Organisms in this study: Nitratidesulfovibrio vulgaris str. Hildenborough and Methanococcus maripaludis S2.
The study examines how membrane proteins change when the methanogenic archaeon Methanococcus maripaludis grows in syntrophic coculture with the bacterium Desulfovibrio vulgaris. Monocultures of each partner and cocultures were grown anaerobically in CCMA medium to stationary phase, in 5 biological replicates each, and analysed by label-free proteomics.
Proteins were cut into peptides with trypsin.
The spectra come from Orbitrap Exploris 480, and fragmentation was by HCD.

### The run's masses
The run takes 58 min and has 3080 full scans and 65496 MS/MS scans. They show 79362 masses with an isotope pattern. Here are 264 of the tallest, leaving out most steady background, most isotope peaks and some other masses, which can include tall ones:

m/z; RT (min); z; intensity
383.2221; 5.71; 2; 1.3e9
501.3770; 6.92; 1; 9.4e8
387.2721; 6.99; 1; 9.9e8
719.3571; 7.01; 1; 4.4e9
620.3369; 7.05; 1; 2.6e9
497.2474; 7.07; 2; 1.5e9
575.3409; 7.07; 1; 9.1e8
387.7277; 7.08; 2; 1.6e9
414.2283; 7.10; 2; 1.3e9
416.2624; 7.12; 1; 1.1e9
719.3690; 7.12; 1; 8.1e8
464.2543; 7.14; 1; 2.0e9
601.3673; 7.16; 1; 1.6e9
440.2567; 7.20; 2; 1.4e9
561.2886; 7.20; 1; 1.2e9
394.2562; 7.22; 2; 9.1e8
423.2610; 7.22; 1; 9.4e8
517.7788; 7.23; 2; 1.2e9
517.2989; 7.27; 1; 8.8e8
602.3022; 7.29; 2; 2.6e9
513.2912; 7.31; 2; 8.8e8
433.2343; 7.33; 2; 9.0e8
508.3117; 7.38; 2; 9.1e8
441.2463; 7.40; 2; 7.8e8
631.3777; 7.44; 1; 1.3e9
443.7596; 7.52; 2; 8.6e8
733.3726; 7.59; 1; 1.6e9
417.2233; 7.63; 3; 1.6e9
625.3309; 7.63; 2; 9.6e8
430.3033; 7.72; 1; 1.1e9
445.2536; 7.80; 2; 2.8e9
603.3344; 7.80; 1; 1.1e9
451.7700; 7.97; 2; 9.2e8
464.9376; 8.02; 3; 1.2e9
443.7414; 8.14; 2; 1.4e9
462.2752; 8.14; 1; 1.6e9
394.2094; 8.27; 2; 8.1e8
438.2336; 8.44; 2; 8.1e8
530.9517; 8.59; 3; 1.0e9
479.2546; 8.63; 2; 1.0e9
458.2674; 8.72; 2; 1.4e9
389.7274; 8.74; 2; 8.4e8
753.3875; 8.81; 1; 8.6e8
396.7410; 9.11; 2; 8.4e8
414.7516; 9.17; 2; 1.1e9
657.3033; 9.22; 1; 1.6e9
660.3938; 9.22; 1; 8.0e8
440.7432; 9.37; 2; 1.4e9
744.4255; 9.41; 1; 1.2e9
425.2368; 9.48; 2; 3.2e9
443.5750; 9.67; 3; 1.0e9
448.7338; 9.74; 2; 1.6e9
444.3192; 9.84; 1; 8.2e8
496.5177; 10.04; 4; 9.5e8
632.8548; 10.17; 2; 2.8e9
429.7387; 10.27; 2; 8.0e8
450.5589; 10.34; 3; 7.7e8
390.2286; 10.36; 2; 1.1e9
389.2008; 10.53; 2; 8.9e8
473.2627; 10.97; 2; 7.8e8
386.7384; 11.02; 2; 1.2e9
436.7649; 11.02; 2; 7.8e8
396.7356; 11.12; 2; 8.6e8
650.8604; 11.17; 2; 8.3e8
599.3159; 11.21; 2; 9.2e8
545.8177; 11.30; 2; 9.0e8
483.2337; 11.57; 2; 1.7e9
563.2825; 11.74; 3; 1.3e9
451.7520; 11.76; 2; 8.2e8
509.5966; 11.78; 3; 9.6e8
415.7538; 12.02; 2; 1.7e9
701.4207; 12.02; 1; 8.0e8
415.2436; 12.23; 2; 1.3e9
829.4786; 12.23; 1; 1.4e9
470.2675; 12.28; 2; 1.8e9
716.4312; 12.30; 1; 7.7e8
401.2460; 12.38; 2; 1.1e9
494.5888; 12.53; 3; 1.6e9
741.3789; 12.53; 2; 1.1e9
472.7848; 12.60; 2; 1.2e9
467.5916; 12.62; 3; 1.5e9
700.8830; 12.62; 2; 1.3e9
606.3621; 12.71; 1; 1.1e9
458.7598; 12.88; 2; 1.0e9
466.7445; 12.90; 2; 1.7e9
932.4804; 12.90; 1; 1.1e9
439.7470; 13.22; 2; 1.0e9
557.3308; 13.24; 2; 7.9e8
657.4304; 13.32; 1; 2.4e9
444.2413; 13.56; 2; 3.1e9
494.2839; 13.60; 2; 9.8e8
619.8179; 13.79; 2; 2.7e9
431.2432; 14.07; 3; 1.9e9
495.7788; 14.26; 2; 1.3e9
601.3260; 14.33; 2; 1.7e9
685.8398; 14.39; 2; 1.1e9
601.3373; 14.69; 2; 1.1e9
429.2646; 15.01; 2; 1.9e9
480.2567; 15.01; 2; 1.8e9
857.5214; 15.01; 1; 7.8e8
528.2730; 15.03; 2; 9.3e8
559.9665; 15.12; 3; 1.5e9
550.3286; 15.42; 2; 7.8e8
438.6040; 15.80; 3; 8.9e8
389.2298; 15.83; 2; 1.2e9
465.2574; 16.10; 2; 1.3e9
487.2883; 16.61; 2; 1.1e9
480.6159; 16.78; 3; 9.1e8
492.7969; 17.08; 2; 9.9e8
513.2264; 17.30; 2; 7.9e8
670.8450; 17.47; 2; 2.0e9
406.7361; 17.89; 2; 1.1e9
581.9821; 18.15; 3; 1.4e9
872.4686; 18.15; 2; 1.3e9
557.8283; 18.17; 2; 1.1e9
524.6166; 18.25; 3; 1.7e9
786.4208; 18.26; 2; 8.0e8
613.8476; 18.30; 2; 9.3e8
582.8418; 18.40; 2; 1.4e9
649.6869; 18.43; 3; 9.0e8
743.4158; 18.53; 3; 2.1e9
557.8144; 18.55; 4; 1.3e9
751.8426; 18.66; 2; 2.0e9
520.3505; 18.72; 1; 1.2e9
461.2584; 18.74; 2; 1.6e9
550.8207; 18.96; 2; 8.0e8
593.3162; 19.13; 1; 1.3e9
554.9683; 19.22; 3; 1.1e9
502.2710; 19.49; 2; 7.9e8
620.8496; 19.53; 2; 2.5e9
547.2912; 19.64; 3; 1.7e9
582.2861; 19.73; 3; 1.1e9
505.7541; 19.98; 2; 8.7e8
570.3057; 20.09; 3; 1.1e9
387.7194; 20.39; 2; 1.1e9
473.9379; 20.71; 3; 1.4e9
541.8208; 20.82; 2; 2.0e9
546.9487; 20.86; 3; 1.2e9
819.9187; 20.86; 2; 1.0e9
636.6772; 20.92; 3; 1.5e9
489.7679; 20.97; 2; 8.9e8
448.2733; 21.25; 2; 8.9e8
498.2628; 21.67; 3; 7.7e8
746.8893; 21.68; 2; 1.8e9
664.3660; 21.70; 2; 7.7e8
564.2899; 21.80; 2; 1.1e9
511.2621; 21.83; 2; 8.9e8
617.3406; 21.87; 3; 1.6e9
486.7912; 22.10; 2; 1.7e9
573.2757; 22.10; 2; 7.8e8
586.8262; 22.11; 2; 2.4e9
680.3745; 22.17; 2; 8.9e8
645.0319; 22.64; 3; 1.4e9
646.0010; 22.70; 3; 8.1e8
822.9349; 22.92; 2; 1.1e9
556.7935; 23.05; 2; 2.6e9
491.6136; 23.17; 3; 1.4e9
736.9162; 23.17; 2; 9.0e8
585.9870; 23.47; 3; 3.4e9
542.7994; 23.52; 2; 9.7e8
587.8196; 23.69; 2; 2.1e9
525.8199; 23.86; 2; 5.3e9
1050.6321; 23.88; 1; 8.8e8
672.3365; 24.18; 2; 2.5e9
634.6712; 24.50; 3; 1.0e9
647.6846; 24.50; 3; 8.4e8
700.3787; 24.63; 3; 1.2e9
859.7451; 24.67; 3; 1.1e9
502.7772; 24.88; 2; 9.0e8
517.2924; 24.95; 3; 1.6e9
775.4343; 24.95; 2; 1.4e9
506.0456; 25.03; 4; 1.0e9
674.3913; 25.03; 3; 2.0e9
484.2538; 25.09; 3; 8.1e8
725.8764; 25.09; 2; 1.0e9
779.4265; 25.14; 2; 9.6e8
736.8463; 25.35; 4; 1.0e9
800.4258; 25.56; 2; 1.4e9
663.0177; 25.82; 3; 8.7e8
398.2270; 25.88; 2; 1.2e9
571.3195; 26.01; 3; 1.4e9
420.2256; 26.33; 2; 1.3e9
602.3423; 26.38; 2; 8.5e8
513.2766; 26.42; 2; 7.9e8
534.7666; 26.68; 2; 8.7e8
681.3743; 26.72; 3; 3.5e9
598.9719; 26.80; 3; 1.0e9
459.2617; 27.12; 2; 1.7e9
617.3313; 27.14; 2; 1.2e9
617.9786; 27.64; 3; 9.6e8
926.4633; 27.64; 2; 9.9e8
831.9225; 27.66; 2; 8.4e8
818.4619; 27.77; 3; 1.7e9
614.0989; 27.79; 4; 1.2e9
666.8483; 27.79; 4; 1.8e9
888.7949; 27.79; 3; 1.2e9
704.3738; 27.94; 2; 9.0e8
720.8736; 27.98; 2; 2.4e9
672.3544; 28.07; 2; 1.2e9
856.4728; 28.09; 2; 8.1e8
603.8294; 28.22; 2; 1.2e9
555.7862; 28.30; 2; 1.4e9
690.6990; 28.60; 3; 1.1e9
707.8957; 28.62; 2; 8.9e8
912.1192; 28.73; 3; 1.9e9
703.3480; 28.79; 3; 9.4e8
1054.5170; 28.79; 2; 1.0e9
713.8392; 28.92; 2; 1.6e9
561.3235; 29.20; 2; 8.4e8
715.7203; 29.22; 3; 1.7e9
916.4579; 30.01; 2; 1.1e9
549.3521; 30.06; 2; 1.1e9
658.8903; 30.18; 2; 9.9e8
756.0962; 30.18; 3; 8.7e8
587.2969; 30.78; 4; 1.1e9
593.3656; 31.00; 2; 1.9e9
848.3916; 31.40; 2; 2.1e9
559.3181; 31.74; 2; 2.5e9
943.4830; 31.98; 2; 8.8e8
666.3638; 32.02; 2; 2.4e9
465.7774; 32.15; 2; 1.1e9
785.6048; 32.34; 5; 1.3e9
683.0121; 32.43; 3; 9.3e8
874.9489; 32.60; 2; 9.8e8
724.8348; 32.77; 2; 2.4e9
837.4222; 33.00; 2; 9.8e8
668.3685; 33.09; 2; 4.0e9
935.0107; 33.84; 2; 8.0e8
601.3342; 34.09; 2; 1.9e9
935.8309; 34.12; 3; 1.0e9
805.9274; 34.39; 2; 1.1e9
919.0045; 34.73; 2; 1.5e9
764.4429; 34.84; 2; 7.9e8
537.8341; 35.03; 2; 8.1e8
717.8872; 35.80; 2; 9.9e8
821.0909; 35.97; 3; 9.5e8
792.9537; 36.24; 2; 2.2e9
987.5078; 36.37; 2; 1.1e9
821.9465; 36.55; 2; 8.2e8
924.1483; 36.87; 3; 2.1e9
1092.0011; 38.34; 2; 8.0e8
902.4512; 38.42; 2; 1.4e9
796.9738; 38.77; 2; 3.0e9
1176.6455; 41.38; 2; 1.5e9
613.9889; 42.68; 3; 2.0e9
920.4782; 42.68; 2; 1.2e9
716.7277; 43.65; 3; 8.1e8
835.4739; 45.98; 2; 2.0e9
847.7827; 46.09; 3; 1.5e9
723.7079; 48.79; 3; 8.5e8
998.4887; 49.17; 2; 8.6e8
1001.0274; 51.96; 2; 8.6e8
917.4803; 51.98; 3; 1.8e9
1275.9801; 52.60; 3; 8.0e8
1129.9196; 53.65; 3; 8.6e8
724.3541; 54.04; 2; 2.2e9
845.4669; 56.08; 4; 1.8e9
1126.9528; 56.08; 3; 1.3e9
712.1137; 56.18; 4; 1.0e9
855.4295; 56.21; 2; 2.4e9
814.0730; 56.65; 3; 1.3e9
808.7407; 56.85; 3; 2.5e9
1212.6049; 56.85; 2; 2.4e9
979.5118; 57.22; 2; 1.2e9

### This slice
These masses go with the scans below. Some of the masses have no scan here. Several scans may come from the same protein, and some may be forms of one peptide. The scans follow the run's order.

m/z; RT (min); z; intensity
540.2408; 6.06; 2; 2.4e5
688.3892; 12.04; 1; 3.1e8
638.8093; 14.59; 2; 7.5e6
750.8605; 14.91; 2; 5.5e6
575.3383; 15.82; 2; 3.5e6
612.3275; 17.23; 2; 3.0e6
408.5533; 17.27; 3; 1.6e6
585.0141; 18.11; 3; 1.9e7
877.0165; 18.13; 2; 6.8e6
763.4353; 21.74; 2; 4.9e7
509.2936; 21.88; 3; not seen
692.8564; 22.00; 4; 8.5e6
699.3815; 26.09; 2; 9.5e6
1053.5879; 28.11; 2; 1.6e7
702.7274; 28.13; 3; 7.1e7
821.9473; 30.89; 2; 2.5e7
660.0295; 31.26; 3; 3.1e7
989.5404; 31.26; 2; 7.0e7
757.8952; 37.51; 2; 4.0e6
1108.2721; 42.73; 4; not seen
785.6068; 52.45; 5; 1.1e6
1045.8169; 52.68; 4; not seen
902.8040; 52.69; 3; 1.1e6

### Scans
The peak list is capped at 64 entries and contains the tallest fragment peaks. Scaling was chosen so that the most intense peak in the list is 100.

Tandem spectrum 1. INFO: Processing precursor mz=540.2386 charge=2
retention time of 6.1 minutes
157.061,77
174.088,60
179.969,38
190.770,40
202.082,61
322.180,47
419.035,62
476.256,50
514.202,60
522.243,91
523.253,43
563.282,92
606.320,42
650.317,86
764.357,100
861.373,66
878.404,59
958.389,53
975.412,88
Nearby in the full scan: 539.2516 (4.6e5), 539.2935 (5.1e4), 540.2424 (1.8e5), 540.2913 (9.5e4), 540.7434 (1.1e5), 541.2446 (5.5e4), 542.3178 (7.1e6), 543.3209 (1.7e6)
Peptide: NSNNSSNTNK - 99%
Source protein: FAD-binding domain-containing protein (MMP1226, Q6LXX0)
Explained peaks: {"174.09": "a2", "202.08": "b2", "476.26": "y4", "563.28": "y5", "650.32": "y6", "764.36": "y7", "861.37": "y8-NH3", "878.40": "y8"}

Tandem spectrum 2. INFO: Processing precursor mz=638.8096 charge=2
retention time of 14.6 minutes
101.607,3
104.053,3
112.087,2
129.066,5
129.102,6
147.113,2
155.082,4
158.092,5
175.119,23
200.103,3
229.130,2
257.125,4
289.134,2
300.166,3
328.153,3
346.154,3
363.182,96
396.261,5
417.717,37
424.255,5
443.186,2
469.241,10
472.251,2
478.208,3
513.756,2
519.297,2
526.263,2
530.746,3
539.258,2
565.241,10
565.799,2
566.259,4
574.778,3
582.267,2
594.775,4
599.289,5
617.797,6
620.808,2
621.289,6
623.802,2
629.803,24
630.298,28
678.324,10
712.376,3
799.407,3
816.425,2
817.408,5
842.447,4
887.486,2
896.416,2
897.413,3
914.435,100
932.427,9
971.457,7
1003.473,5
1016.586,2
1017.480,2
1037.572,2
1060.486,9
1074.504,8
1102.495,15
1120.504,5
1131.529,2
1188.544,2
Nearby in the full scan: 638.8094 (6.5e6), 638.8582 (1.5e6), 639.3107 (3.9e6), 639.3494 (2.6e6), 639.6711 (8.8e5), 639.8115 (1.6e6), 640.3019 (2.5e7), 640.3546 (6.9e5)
Peptide: AGAGADRISDGMR - 99%
Source protein: Large ribosomal subunit protein uL16 (rpl10e, Q6LXR0)
Explained peaks: {"104.05": "Imm-M", "112.09": "Imm-R-NH3", "129.07": "b2", "158.09": "y1-NH3", "175.12": "y1", "200.10": "b3", "229.13": "a4", "257.13": "b4", "289.13": "y2-NH3", "346.15": "y3-NH3", "363.18": "y3", "417.72": "y7²⁺", "443.19": "b6", "472.25": "internal DRIS", "478.21": "y4", "530.75": "y10-NH3²⁺", "539.26": "y10²⁺", "565.24": "y5", "566.26": "y11-NH3²⁺", "574.78": "y11²⁺", "582.27": "b7-NH3", "594.78": "y12-NH3²⁺", "599.29": "b7", "629.80": "precursor-H2O²⁺", "630.30": "precursor-NH3²⁺", "678.32": "y6", "712.38": "b8", "799.41": "b9", "896.42": "b10-H2O", "897.41": "b10-NH3", "914.44": "b10", "932.43": "y8-NH3", "971.46": "b11", "1003.47": "y9-NH3", "1060.49": "y10-NH3", "1074.50": "a12", "1102.50": "b12", "1131.53": "y11-NH3", "1188.54": "y12-NH3"}

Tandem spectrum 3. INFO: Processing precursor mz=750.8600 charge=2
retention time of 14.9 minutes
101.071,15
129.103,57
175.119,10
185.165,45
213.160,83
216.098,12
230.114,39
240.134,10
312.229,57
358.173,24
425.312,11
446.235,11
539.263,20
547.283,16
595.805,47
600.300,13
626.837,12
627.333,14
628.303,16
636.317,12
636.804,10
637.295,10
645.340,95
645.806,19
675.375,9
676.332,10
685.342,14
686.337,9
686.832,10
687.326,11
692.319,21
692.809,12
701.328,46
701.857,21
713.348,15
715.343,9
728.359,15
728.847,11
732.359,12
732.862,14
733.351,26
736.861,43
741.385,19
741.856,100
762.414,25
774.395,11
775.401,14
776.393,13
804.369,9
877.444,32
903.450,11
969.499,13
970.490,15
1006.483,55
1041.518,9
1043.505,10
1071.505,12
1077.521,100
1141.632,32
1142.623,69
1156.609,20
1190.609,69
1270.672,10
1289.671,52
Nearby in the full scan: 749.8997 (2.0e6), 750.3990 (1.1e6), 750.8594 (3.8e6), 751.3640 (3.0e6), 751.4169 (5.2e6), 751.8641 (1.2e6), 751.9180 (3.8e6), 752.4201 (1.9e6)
Peptide: unassigned
A peptide near this m/z would explain some peaks: VIVLAEDSKTSPSR [z=2] - y1 175.12, b2 213.16, b3 312.23, b4 425.31, y4 446.24, y5 547.28, y6 675.38, y7 762.41, y8 877.44, y9 1006.48, y10 1077.52, y11 1190.61, y12 1289.67

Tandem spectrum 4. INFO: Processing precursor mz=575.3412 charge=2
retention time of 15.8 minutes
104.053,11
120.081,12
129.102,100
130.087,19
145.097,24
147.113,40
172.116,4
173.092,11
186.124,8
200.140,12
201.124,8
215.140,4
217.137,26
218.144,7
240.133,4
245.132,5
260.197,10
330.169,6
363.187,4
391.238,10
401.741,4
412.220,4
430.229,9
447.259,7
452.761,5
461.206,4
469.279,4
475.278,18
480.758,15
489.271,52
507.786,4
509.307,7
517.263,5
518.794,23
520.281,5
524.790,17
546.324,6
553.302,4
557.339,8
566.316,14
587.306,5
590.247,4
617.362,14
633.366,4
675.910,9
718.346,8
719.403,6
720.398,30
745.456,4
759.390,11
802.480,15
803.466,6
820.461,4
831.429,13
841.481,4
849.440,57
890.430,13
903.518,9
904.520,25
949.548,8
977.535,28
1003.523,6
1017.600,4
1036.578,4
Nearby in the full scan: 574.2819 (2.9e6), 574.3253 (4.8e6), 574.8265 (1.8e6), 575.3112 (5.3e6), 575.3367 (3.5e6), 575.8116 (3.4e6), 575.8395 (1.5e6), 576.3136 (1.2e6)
Peptide: LSFGKAVGTAAK - 90%
Source protein: Large ribosomal subunit protein uL16 (rpl10e, Q6LXR0)
Explained peaks: {"120.08": "Imm-F", "129.10": "y1-H2O", "130.09": "y1-NH3", "147.11": "y1", "200.14": "y2-H2O", "201.12": "b2", "401.74": "y9²⁺", "430.23": "y5-NH3", "447.26": "y5", "475.28": "y10²⁺", "518.79": "y11²⁺", "546.32": "y6", "617.36": "y7", "745.46": "y8", "802.48": "y9", "949.55": "y10", "1036.58": "y11"}
Probable second peptide in the scan: TAKESLEMIK [z=2] - b2 173.09, y2 260.20, y3 391.24, b5 517.26, y4 520.28, y5 633.37, y6 720.40, b7 759.39, y7 849.44, b8 890.43, y8 977.54

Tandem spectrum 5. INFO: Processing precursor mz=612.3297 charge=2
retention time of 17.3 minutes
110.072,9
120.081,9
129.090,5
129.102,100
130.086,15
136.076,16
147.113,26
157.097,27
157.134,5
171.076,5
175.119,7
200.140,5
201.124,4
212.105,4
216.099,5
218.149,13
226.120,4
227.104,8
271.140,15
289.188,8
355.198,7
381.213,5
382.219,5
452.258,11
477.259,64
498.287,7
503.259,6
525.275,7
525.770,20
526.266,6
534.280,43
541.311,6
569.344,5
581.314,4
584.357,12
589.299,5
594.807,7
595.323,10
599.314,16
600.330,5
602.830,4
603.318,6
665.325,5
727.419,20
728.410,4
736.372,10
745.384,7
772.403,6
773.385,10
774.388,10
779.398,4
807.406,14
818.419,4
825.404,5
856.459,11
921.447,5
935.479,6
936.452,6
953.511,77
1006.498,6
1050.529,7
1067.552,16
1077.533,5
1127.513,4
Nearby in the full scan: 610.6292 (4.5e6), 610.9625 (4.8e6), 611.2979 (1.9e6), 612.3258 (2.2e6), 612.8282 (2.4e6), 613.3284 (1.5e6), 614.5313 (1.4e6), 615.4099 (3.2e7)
Peptide: GVNPEKFYAAK - 99%
Source protein: Large ribosomal subunit protein uL16 (rpl10e, Q6LXR0)
Explained peaks: {"120.08": "Imm-F", "129.10": "a2", "130.09": "y1-NH3", "136.08": "Imm-Y", "147.11": "y1", "157.10": "b2", "200.14": "y2-H2O", "201.12": "y2-NH3", "212.11": "internal NP", "218.15": "y2", "227.10": "internal PE", "271.14": "b3", "289.19": "y3", "355.20": "internal PEK", "452.26": "y4", "477.26": "y8²⁺", "525.28": "y9-H2O²⁺", "525.77": "y9-NH3²⁺", "534.28": "y9²⁺", "599.31": "y5", "603.32": "precursor-H2O²⁺", "665.33": "internal PEKFY", "727.42": "y6", "736.37": "internal PEKFYA", "772.40": "b7", "856.46": "y7", "953.51": "y8", "1006.50": "b9", "1050.53": "y9-NH3", "1067.55": "y9", "1077.53": "b10"}

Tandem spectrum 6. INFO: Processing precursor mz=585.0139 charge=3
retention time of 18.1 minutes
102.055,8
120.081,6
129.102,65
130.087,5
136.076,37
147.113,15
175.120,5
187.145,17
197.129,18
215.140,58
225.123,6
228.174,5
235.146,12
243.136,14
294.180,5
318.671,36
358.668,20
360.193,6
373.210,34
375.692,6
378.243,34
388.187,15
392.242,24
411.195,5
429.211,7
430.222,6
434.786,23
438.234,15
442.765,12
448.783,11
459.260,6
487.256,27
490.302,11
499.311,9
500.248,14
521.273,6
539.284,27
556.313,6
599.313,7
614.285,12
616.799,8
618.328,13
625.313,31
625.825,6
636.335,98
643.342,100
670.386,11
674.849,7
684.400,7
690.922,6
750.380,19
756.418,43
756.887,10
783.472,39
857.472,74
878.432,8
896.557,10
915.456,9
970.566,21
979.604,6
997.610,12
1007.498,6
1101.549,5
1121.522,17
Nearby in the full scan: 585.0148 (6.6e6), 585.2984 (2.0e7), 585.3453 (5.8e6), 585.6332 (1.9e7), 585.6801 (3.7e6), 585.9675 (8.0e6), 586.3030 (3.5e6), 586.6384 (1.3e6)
Peptide: VKKGQEIITIGVNPEK - 99%
Source protein: Large ribosomal subunit protein uL16 (rpl10e, Q6LXR0)
Explained peaks: {"102.06": "Imm-E", "129.10": "y1-H2O", "130.09": "y1-NH3", "147.11": "y1", "228.17": "b2", "373.21": "y3", "392.24": "b7²⁺", "448.78": "b8²⁺", "487.26": "y4", "490.30": "b9-H2O²⁺", "499.31": "b9²⁺", "643.34": "y6", "670.39": "b6", "690.92": "b13²⁺", "756.42": "y7", "783.47": "b7", "857.47": "y8", "896.56": "b8", "970.57": "y9", "979.60": "b9-H2O", "997.61": "b9"}
Probable second peptide in the scan: ELYVKNEGANPTGSFK [z=3] - b2 243.14, y2 294.18, y4 438.23, y5 539.28, y6 636.34, y7 750.38, y11 1121.52

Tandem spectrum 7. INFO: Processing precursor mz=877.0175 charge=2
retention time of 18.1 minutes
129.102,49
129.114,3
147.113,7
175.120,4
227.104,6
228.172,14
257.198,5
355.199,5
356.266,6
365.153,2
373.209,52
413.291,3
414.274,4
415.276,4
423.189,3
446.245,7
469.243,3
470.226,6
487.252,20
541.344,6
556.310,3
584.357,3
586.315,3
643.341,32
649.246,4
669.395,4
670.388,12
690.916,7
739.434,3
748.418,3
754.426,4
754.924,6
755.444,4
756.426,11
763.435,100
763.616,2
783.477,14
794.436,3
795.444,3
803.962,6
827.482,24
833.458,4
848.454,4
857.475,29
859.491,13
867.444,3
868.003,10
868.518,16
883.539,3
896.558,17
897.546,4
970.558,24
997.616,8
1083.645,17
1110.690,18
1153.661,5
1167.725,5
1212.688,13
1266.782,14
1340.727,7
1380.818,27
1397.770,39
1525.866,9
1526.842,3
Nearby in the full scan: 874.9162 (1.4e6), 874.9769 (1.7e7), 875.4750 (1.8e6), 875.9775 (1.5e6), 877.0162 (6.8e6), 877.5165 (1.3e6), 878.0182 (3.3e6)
The same neutral mass as scan 6, at another charge and at about the same time. Shared peaks include scan 6's b13²⁺, y1, y3, y4, y6, y7, y8 and y9.
Peptide: VKKGQEIITIGVNPEK - 99%
Source protein: Large ribosomal subunit protein uL16 (rpl10e, Q6LXR0)
Explained peaks: {"129.10": "y1-H2O", "147.11": "y1", "227.10": "internal PE", "228.17": "b2", "257.20": "internal KK", "355.20": "y3-H2O", "356.27": "b3", "373.21": "y3", "413.29": "b4", "469.24": "y4-H2O", "470.23": "y4-NH3", "487.25": "y4", "541.34": "b5", "584.36": "b11²⁺", "586.32": "y5", "643.34": "y6", "670.39": "b6", "690.92": "b13²⁺", "739.43": "b14²⁺", "754.43": "y14-H2O²⁺", "754.92": "y14-NH3²⁺", "756.43": "y7", "763.44": "y14²⁺", "783.48": "b7", "795.44": "b15-NH3²⁺", "803.96": "b15²⁺", "827.48": "y15²⁺", "857.48": "y8", "868.00": "precursor-H2O²⁺", "896.56": "b8", "970.56": "y9", "997.62": "b9", "1083.65": "y10", "1110.69": "b10", "1167.73": "b11", "1212.69": "y11", "1266.78": "b12", "1340.73": "y12", "1380.82": "b13", "1397.77": "y13", "1525.87": "y14"}

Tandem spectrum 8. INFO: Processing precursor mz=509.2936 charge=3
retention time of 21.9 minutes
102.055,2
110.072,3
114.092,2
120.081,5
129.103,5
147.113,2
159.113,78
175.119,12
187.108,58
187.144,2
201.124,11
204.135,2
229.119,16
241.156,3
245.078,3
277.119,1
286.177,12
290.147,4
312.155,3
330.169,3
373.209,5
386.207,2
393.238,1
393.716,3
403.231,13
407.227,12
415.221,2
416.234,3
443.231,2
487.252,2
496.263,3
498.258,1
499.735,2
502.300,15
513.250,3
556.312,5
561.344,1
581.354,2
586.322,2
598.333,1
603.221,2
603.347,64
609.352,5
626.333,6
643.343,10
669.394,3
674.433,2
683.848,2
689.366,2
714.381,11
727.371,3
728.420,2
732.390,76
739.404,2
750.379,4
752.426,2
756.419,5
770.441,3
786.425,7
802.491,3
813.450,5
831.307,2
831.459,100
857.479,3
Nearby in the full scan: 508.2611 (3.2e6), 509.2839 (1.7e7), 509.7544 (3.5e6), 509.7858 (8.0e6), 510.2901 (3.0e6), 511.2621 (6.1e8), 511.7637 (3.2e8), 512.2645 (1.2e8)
Relative to scan 6, the neutral mass is about 227.16 Da lighter. Recurring here: scan 6's y1, y3, y4, y6 and y8. Shifted by that mass: scan 6's b7 to 556.31 (b5 here), b8 to 669.39 (b6 here), b9 to 770.44 (b7 here).
Peptide: KGQEIITIGVNPEK - 99%
Source protein: Large ribosomal subunit protein uL16 (rpl10e, Q6LXR0)
Explained peaks: {"102.06": "Imm-E", "129.10": "y1-H2O", "147.11": "y1", "187.11": "y3²⁺", "373.21": "y3", "487.25": "y4", "556.31": "b5", "586.32": "y5", "598.33": "y11-NH3²⁺", "643.34": "y6", "669.39": "b6", "739.40": "y7-NH3", "752.43": "b7-H2O", "770.44": "b7", "857.48": "y8"}

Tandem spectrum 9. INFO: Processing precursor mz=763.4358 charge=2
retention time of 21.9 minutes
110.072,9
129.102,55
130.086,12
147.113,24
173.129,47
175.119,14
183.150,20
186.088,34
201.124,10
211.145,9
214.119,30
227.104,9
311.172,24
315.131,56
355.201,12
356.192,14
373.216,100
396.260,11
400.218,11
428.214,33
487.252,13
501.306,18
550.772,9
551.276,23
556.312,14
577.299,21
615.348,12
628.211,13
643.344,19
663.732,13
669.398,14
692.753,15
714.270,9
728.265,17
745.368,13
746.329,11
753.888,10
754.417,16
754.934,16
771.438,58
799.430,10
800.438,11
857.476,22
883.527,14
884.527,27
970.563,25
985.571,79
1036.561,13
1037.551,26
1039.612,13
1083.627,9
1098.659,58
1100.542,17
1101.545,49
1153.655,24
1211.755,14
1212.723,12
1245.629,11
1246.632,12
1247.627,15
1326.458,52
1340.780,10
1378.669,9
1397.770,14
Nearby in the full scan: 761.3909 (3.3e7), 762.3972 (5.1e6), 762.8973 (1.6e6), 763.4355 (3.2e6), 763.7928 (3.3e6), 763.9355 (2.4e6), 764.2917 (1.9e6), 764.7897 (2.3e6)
Same neutral mass and time as scan 8, whose b5, b6, y3, y4, y6 and y8 recur. So this is probably the same peptide, although on its own this scan gives no match.
Peptide: not identified

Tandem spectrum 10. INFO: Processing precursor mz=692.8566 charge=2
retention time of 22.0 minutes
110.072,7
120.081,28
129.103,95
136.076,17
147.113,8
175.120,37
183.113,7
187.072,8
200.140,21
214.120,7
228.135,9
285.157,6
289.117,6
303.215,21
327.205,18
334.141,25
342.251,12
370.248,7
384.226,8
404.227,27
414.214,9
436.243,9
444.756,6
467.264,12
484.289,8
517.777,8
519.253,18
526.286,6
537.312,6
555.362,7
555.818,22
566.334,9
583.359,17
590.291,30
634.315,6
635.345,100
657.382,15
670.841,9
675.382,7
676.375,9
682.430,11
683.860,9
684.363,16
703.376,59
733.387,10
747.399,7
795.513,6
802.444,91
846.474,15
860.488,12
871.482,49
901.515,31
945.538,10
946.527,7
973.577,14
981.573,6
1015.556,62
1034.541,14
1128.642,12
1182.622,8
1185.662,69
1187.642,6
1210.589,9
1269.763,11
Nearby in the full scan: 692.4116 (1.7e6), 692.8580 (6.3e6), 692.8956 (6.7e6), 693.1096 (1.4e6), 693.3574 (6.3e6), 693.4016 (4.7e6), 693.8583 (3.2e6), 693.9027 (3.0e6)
Peptide: no confident match
A peptide near this m/z would explain some peaks: AKGLNVVLADTAGR [z=2] - y1 175.12, b2 200.14, y4 404.23, b5 484.29, y5 519.25, b6 583.36, y6 590.29, b7 682.43, y7 703.38, b8 795.51, y8 802.44, y9 901.52, b10 981.57, y10 1015.56, y11 1128.64, y12 1185.66

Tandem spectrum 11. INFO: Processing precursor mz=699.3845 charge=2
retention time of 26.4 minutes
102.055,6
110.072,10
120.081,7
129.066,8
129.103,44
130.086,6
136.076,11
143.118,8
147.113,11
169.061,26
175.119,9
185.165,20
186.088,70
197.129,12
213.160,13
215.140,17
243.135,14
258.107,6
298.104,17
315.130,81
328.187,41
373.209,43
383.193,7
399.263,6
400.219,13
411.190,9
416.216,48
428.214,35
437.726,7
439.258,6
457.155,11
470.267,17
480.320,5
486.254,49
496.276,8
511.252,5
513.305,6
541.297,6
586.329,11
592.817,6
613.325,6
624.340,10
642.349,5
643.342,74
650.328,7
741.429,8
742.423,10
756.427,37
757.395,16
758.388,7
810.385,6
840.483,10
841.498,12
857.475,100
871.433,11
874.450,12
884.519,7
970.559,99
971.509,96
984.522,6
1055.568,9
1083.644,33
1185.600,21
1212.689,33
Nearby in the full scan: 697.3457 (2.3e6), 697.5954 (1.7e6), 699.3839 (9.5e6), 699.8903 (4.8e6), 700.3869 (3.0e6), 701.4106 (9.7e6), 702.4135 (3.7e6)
Against scan 8, this peptide measures about 128.10 Da lighter. The peaks in common include that scan's y1, y3, y6 and y8. Moved by the same mass: scan 8's b5 to 428.21 (b4 here), b6 to 541.30 (b5 here), b7 to 642.35 (b6 here).
Peptide: GQEIITIGVNPEK - 99%
Source protein: Large ribosomal subunit protein uL16 (rpl10e, Q6LXR0)
Explained peaks: {"102.06": "Imm-E", "129.10": "y1-H2O", "130.09": "y1-NH3", "147.11": "y1", "169.06": "b2-NH3", "186.09": "b2", "197.13": "internal IT-H2O", "215.14": "internal IT", "243.14": "internal EI", "258.11": "internal QE", "298.10": "b3-NH3", "315.13": "b3", "373.21": "y3", "400.22": "a4", "411.19": "b4-NH3", "428.21": "b4", "513.31": "a5", "541.30": "b5", "624.34": "b6-H2O", "642.35": "b6", "643.34": "y6", "756.43": "y7", "857.48": "y8", "970.56": "y9", "1083.64": "y10", "1212.69": "y11"}

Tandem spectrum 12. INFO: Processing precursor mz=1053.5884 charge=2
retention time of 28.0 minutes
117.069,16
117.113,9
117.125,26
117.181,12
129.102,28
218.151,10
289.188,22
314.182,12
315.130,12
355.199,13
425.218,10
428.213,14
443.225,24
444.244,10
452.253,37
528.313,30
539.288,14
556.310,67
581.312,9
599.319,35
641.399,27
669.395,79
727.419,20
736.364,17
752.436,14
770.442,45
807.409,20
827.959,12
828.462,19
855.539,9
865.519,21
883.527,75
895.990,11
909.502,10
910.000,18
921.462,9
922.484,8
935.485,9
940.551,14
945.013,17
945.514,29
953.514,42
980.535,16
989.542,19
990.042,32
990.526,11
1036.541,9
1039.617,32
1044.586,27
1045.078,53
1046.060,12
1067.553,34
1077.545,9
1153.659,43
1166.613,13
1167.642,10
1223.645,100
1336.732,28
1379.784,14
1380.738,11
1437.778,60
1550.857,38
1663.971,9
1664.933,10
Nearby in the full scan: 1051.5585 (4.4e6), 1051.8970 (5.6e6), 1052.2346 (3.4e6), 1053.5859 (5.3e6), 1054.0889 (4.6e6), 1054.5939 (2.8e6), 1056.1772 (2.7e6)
Against scan 8, this peptide measures about 580.30 Da heavier. Recurring here: scan 8's b5, b6 and b7. Moved by the same mass: that scan's y1 to 727.42 (y6 here), y3 to 953.51 (y8 here), y4 to 1067.55 (y9 here), y5 to 1166.61 (y10 here), y6 to 1223.65 (y11 here).
Peptide: KGQEIITIGVNPEKFYAAK - 99%
Source protein: Large ribosomal subunit protein uL16 (rpl10e, Q6LXR0)
Explained peaks: {"129.10": "y1-H2O", "218.15": "y2", "289.19": "y3", "314.18": "b3", "315.13": "internal GQE", "355.20": "internal PEK", "425.22": "b4-H2O", "428.21": "internal GQEI", "443.23": "b4", "452.25": "y4", "528.31": "a5", "539.29": "b5-NH3", "556.31": "b5", "599.32": "y5", "641.40": "a6", "669.40": "b6", "727.42": "y6", "736.36": "internal PEKFYA", "752.44": "b7-H2O", "770.44": "b7", "827.96": "b15²⁺", "828.46": "b15²⁺ iso1", "865.52": "b8-H2O", "883.53": "b8", "909.50": "b16²⁺", "910.00": "b16²⁺ iso1", "940.55": "b9", "945.01": "b17²⁺", "945.51": "b17²⁺ iso1", "953.51": "y8", "980.54": "b18²⁺", "989.54": "y18²⁺", "990.04": "y18²⁺ iso1", "1039.62": "b10", "1044.59": "precursor-H2O²⁺", "1045.08": "precursor-NH3²⁺", "1067.55": "y9", "1153.66": "b11", "1166.61": "y10", "1223.65": "y11", "1336.73": "y12", "1437.78": "y13", "1550.86": "y14"}

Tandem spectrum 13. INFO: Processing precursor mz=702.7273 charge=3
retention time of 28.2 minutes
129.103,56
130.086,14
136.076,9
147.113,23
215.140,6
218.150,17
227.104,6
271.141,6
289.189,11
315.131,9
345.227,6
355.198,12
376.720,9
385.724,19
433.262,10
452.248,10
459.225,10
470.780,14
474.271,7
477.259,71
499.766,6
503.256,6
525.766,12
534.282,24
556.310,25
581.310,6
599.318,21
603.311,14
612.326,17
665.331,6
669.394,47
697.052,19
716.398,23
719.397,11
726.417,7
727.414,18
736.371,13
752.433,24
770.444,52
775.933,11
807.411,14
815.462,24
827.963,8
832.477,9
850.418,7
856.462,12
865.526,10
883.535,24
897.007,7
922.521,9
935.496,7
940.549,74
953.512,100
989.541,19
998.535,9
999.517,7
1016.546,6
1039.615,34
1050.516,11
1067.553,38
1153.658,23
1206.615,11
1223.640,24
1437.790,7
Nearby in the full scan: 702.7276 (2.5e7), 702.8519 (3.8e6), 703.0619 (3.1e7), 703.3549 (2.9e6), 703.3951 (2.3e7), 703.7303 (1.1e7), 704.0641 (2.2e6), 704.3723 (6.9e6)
The same neutral mass as scan 12, at another charge and at about the same time. The peaks in common include that scan's y4, y5, y6, y8, y9, y11, y13 and y18²⁺.
Peptide: KGQEIITIGVNPEKFYAAK - 99%
Source protein: Large ribosomal subunit protein uL16 (rpl10e, Q6LXR0)
Explained peaks: {"129.10": "y1-H2O", "130.09": "y1-NH3", "136.08": "Imm-Y", "147.11": "y1", "215.14": "internal IT", "218.15": "y2", "227.10": "internal PE", "271.14": "internal GVN", "289.19": "y3", "315.13": "internal GQE", "355.20": "internal PEK", "376.72": "b7-H2O²⁺", "385.72": "b7²⁺", "433.26": "b8-H2O²⁺", "452.25": "y4", "470.78": "b9²⁺", "477.26": "y8²⁺", "525.77": "y9-NH3²⁺", "534.28": "y9²⁺", "556.31": "b5", "599.32": "y5", "612.33": "y11²⁺", "665.33": "internal PEKFY", "669.39": "b6", "697.05": "precursor-NH3³⁺", "719.40": "y13²⁺", "727.41": "y6", "736.37": "internal PEKFYA", "752.43": "b7-H2O", "770.44": "b7", "775.93": "y14²⁺", "827.96": "b15²⁺", "832.48": "y15²⁺", "856.46": "y7", "865.53": "b8-H2O", "883.54": "b8", "897.01": "y16²⁺", "935.50": "y8-H2O", "940.55": "b9", "953.51": "y8", "989.54": "y18²⁺", "1039.62": "b10", "1050.52": "y9-NH3", "1067.55": "y9", "1153.66": "b11", "1206.62": "y11-NH3", "1223.64": "y11", "1437.79": "y13"}

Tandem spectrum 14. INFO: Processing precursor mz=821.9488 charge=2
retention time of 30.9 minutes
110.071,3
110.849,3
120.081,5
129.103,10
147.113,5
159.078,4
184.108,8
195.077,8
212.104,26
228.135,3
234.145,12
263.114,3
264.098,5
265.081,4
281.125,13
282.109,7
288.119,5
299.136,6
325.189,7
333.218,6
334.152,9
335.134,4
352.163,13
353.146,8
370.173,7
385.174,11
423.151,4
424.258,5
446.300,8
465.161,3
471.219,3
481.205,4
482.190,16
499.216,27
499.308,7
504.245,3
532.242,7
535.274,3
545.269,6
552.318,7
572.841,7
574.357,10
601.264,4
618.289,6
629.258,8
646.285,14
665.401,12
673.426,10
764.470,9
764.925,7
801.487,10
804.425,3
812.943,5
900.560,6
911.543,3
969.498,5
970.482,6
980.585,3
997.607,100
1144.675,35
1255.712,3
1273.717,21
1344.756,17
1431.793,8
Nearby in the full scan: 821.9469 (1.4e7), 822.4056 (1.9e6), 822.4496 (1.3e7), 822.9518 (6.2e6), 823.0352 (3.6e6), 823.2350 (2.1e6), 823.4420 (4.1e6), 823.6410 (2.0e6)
Peptide: KQENQDVQKEIRK - 60%; alternatively SLGEYEKAVLNYKK isolated at M+1 - 10%
Source protein: Transcription termination factor Rho (HNP92_002007, A0A7J9S7B1), if the peptide is right
Explained peaks under the best match: {"129.10": "y1-H2O", "147.11": "y1", "673.43": "y5", "801.49": "y6", "812.94": "precursor-H2O²⁺", "900.56": "y7"}

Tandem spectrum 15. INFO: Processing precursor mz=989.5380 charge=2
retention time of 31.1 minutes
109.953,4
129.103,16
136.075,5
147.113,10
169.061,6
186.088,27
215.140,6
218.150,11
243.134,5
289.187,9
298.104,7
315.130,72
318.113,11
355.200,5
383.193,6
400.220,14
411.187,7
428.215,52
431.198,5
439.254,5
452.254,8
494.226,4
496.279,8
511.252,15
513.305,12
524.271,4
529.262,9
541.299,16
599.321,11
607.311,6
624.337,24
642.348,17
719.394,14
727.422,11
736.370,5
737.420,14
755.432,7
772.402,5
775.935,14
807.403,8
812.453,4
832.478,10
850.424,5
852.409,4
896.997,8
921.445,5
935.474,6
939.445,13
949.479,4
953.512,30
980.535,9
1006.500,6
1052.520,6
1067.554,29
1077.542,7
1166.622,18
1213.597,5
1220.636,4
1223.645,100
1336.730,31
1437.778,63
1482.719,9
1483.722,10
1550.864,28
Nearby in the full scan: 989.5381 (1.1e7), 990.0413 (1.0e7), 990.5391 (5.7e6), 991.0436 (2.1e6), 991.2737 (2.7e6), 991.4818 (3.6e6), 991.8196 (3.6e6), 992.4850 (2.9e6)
Relative to scan 13, this peptide measures about 128.10 Da lighter. Shared peaks include scan 13's y8, y9, y11, y13, y13²⁺, y14²⁺, y15²⁺ and y16²⁺. Moved by the same mass: that scan's b5 to 428.22 (b4 here), b6 to 541.30 (b5 here), b7 to 642.35 (b6 here), b8 to 755.43 (b7 here), b9 to 812.45 (b8 here).
Peptide: GQEIITIGVNPEKFYAAK - 99%
Source protein: Large ribosomal subunit protein uL16 (rpl10e, Q6LXR0)
Explained peaks: {"129.10": "y1-H2O", "136.08": "Imm-Y", "147.11": "y1", "169.06": "b2-NH3", "186.09": "b2", "215.14": "internal IT", "218.15": "y2", "243.13": "internal EI", "289.19": "y3", "298.10": "b3-NH3", "315.13": "b3", "355.20": "internal PEK", "400.22": "a4", "411.19": "b4-NH3", "428.22": "b4", "452.25": "y4", "513.31": "a5", "524.27": "b5-NH3", "541.30": "b5", "599.32": "y5", "624.34": "b6-H2O", "642.35": "b6", "719.39": "y13²⁺", "727.42": "y6", "736.37": "internal PEKFYA", "737.42": "b7-H2O", "755.43": "b7", "775.94": "y14²⁺", "812.45": "b8", "832.48": "y15²⁺", "897.00": "y16²⁺", "953.51": "y8", "980.54": "precursor-H2O²⁺", "1067.55": "y9", "1166.62": "y10", "1223.65": "y11", "1336.73": "y12", "1437.78": "y13", "1550.86": "y14"}

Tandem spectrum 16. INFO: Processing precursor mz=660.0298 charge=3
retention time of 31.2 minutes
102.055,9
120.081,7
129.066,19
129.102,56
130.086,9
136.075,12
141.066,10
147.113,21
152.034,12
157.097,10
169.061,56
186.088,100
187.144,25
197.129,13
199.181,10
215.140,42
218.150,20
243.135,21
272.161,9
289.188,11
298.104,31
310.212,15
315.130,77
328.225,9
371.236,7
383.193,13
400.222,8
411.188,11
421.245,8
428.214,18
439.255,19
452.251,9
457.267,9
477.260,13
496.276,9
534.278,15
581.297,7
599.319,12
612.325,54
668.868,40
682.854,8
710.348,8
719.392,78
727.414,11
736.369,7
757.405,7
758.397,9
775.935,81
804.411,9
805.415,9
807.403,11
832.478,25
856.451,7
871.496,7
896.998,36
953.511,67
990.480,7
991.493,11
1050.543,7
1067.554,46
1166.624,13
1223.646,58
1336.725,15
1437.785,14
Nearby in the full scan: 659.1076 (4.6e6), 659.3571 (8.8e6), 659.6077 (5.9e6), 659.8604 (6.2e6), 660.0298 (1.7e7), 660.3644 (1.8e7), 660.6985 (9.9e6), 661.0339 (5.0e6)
The same neutral mass as scan 15, in a different charge state and at about the same time. Recurring here: that scan's y10, y11, y12, y13, y13²⁺, y14²⁺, y15²⁺ and y16²⁺.
Peptide: GQEIITIGVNPEKFYAAK - 99%
Source protein: Large ribosomal subunit protein uL16 (rpl10e, Q6LXR0)
Explained peaks: {"102.06": "Imm-E", "120.08": "Imm-F", "129.10": "y1-H2O", "130.09": "y1-NH3", "136.08": "Imm-Y", "147.11": "y1", "157.10": "internal GV", "169.06": "b2-NH3", "186.09": "b2", "187.14": "internal IT-CO", "197.13": "internal IT-H2O", "215.14": "internal IT", "218.15": "y2", "243.14": "internal EI", "272.16": "y3-NH3", "289.19": "y3", "298.10": "b3-NH3", "310.21": "internal IIT-H2O", "315.13": "b3", "328.23": "internal IIT", "400.22": "a4", "411.19": "b4-NH3", "428.21": "b4", "452.25": "y4", "457.27": "internal EIIT", "477.26": "y8²⁺", "534.28": "y9²⁺", "599.32": "y5", "612.33": "y11²⁺", "668.87": "y12²⁺", "719.39": "y13²⁺", "727.41": "y6", "736.37": "internal PEKFYA", "775.94": "y14²⁺", "832.48": "y15²⁺", "856.45": "y7", "897.00": "y16²⁺", "953.51": "y8", "1067.55": "y9", "1166.62": "y10", "1223.65": "y11", "1336.73": "y12", "1437.79": "y13"}

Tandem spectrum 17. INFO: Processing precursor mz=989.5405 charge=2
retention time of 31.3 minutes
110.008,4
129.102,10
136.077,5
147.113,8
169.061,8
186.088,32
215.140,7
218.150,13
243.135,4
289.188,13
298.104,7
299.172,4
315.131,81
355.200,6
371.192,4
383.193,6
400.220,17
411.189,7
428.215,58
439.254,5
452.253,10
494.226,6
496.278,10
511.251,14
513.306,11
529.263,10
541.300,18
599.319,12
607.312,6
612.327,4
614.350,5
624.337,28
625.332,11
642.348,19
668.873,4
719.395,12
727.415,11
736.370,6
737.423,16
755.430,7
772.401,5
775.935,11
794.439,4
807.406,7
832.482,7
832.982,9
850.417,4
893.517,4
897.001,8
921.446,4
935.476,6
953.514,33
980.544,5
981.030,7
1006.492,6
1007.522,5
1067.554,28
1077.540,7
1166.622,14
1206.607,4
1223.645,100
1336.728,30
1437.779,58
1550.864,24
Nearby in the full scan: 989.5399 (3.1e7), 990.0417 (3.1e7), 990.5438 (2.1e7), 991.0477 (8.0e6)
Same neutral mass as scan 16, in a different charge state and at about the same time. Recurring here: scan 16's y11²⁺, y12, y12²⁺, y13, y13²⁺, y14²⁺, y15²⁺ and y16²⁺.
Peptide: GQEIITIGVNPEKFYAAK - 99%
Source protein: Large ribosomal subunit protein uL16 (rpl10e, Q6LXR0)
Explained peaks: {"129.10": "y1-H2O", "136.08": "Imm-Y", "147.11": "y1", "169.06": "b2-NH3", "186.09": "b2", "215.14": "internal IT", "218.15": "y2", "243.14": "internal EI", "289.19": "y3", "298.10": "b3-NH3", "315.13": "b3", "355.20": "internal PEK", "371.19": "internal QEI", "400.22": "a4", "411.19": "b4-NH3", "428.22": "b4", "452.25": "y4", "513.31": "a5", "541.30": "b5", "599.32": "y5", "612.33": "y11²⁺", "614.35": "a6", "624.34": "b6-H2O", "642.35": "b6", "668.87": "y12²⁺", "719.40": "y13²⁺", "727.42": "y6", "736.37": "internal PEKFYA", "737.42": "b7-H2O", "755.43": "b7", "775.94": "y14²⁺", "794.44": "b8-H2O", "832.48": "y15²⁺", "832.98": "y15²⁺ iso1", "893.52": "b9-H2O", "897.00": "y16²⁺", "953.51": "y8", "981.03": "precursor-NH3²⁺", "1067.55": "y9", "1166.62": "y10", "1223.65": "y11", "1336.73": "y12", "1437.78": "y13", "1550.86": "y14"}

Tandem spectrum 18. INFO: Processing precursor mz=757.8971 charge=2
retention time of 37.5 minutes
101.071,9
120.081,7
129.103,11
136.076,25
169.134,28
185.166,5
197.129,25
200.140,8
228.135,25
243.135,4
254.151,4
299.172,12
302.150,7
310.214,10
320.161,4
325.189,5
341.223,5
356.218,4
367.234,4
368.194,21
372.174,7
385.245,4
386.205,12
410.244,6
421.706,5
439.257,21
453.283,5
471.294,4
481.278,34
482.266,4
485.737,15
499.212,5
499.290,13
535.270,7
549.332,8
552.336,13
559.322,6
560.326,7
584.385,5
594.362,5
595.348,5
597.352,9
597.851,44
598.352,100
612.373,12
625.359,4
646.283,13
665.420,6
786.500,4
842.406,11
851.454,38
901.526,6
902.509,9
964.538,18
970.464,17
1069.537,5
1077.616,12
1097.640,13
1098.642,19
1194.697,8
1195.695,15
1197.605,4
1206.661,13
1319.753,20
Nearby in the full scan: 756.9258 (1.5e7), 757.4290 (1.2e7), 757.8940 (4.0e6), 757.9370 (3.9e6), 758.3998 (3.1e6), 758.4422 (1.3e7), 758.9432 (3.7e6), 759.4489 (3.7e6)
Peptide: no confident match

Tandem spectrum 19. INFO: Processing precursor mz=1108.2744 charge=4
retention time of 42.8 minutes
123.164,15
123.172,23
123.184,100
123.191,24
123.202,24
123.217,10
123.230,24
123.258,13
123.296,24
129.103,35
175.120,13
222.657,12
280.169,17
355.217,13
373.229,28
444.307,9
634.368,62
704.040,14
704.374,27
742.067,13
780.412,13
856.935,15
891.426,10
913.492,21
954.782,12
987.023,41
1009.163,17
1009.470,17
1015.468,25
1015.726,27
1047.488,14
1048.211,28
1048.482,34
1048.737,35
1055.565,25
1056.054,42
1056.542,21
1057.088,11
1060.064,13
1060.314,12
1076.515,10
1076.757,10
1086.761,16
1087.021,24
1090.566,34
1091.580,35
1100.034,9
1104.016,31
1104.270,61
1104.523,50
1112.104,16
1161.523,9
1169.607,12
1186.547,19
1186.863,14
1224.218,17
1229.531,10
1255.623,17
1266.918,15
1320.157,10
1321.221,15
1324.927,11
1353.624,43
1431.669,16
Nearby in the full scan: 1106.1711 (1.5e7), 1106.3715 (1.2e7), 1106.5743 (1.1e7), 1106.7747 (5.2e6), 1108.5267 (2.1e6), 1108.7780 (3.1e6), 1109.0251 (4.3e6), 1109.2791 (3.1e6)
Peptide: unknown

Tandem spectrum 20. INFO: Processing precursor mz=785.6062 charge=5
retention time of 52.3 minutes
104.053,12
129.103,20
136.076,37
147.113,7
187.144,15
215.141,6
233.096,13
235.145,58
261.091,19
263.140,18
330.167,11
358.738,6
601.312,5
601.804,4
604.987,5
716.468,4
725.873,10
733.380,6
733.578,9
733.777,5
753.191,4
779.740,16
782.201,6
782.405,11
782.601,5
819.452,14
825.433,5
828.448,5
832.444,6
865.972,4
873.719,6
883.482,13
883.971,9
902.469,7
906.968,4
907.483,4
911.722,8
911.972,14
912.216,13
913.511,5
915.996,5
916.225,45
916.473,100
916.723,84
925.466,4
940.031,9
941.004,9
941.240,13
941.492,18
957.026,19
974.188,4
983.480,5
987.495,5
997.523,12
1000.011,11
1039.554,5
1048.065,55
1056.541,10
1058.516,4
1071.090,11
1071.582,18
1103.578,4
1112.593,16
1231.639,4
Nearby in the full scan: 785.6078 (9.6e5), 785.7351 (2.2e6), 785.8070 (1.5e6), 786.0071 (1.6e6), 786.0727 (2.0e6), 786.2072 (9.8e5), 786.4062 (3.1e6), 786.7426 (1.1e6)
Peptide: no confident match

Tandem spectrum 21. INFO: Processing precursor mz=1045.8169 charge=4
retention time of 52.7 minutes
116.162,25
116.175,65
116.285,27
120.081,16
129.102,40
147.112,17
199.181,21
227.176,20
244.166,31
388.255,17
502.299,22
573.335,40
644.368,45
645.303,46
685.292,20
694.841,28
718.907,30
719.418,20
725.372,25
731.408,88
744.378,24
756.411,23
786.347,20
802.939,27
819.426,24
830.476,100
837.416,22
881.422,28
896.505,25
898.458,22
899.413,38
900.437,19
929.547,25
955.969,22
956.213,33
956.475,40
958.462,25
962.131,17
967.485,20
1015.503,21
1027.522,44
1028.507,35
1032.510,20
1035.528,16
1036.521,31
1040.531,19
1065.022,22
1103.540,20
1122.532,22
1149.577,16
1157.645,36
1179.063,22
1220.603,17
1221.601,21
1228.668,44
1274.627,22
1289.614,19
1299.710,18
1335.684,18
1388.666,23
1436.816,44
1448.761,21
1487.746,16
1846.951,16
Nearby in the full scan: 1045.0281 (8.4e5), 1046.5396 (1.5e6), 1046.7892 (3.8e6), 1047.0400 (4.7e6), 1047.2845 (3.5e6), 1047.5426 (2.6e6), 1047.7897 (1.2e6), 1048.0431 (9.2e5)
Peptide: unassigned

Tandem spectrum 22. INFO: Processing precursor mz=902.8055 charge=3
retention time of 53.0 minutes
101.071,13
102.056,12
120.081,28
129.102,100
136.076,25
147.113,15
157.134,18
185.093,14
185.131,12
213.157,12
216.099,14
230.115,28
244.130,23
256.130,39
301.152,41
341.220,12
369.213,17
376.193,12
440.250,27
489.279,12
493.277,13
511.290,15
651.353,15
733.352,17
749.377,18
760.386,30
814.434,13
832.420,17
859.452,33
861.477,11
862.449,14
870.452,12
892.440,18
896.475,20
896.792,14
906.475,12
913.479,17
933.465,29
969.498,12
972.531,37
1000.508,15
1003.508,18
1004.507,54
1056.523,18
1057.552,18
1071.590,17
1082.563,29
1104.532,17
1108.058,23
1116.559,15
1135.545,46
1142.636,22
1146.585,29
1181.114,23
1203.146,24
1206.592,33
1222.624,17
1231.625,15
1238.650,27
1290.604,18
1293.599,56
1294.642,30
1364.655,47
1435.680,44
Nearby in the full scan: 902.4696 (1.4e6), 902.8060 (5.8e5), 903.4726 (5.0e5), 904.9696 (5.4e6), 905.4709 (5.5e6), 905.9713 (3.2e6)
Peptide: none found

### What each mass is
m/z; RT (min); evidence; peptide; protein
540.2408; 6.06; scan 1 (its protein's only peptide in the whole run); NSNNSSNTNK; FAD-binding domain-containing protein (Q6LXX0) (rests on one peptide)
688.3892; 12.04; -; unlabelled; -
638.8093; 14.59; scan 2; AGAGADRISDGMR; rpl10e
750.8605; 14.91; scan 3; unlabelled; -
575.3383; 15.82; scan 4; LSFGKAVGTAAK; rpl10e
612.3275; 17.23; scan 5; GVNPEKFYAAK; rpl10e
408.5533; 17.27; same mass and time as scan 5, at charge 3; GVNPEKFYAAK; rpl10e
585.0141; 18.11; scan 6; VKKGQEIITIGVNPEK; rpl10e
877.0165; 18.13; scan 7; VKKGQEIITIGVNPEK; rpl10e
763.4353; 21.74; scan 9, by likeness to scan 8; KGQEIITIGVNPEK; rpl10e
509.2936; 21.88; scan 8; KGQEIITIGVNPEK; rpl10e
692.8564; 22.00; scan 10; unlabelled; -
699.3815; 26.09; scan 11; GQEIITIGVNPEK; rpl10e
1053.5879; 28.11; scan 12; KGQEIITIGVNPEKFYAAK; rpl10e
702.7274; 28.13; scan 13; KGQEIITIGVNPEKFYAAK; rpl10e
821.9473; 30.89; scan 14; KQENQDVQKEIRK (uncertain); Transcription termination factor Rho (A0A7J9S7B1), if the peptide is right
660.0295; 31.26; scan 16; GQEIITIGVNPEKFYAAK; rpl10e
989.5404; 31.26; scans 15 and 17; GQEIITIGVNPEKFYAAK; rpl10e
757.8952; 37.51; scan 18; unlabelled; -
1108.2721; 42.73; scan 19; unlabelled; -
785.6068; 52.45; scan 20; unlabelled; -
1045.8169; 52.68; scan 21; unlabelled; -
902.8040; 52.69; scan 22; unlabelled; -

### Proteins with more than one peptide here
- Scans 2, 4, 5, 6, 7, 8, 11, 12, 13, 15, 16 and 17: 8 peptides of Large ribosomal subunit protein uL16 (rpl10e, Q6LXR0). These scans cover residues 101-146 of its 173 residues.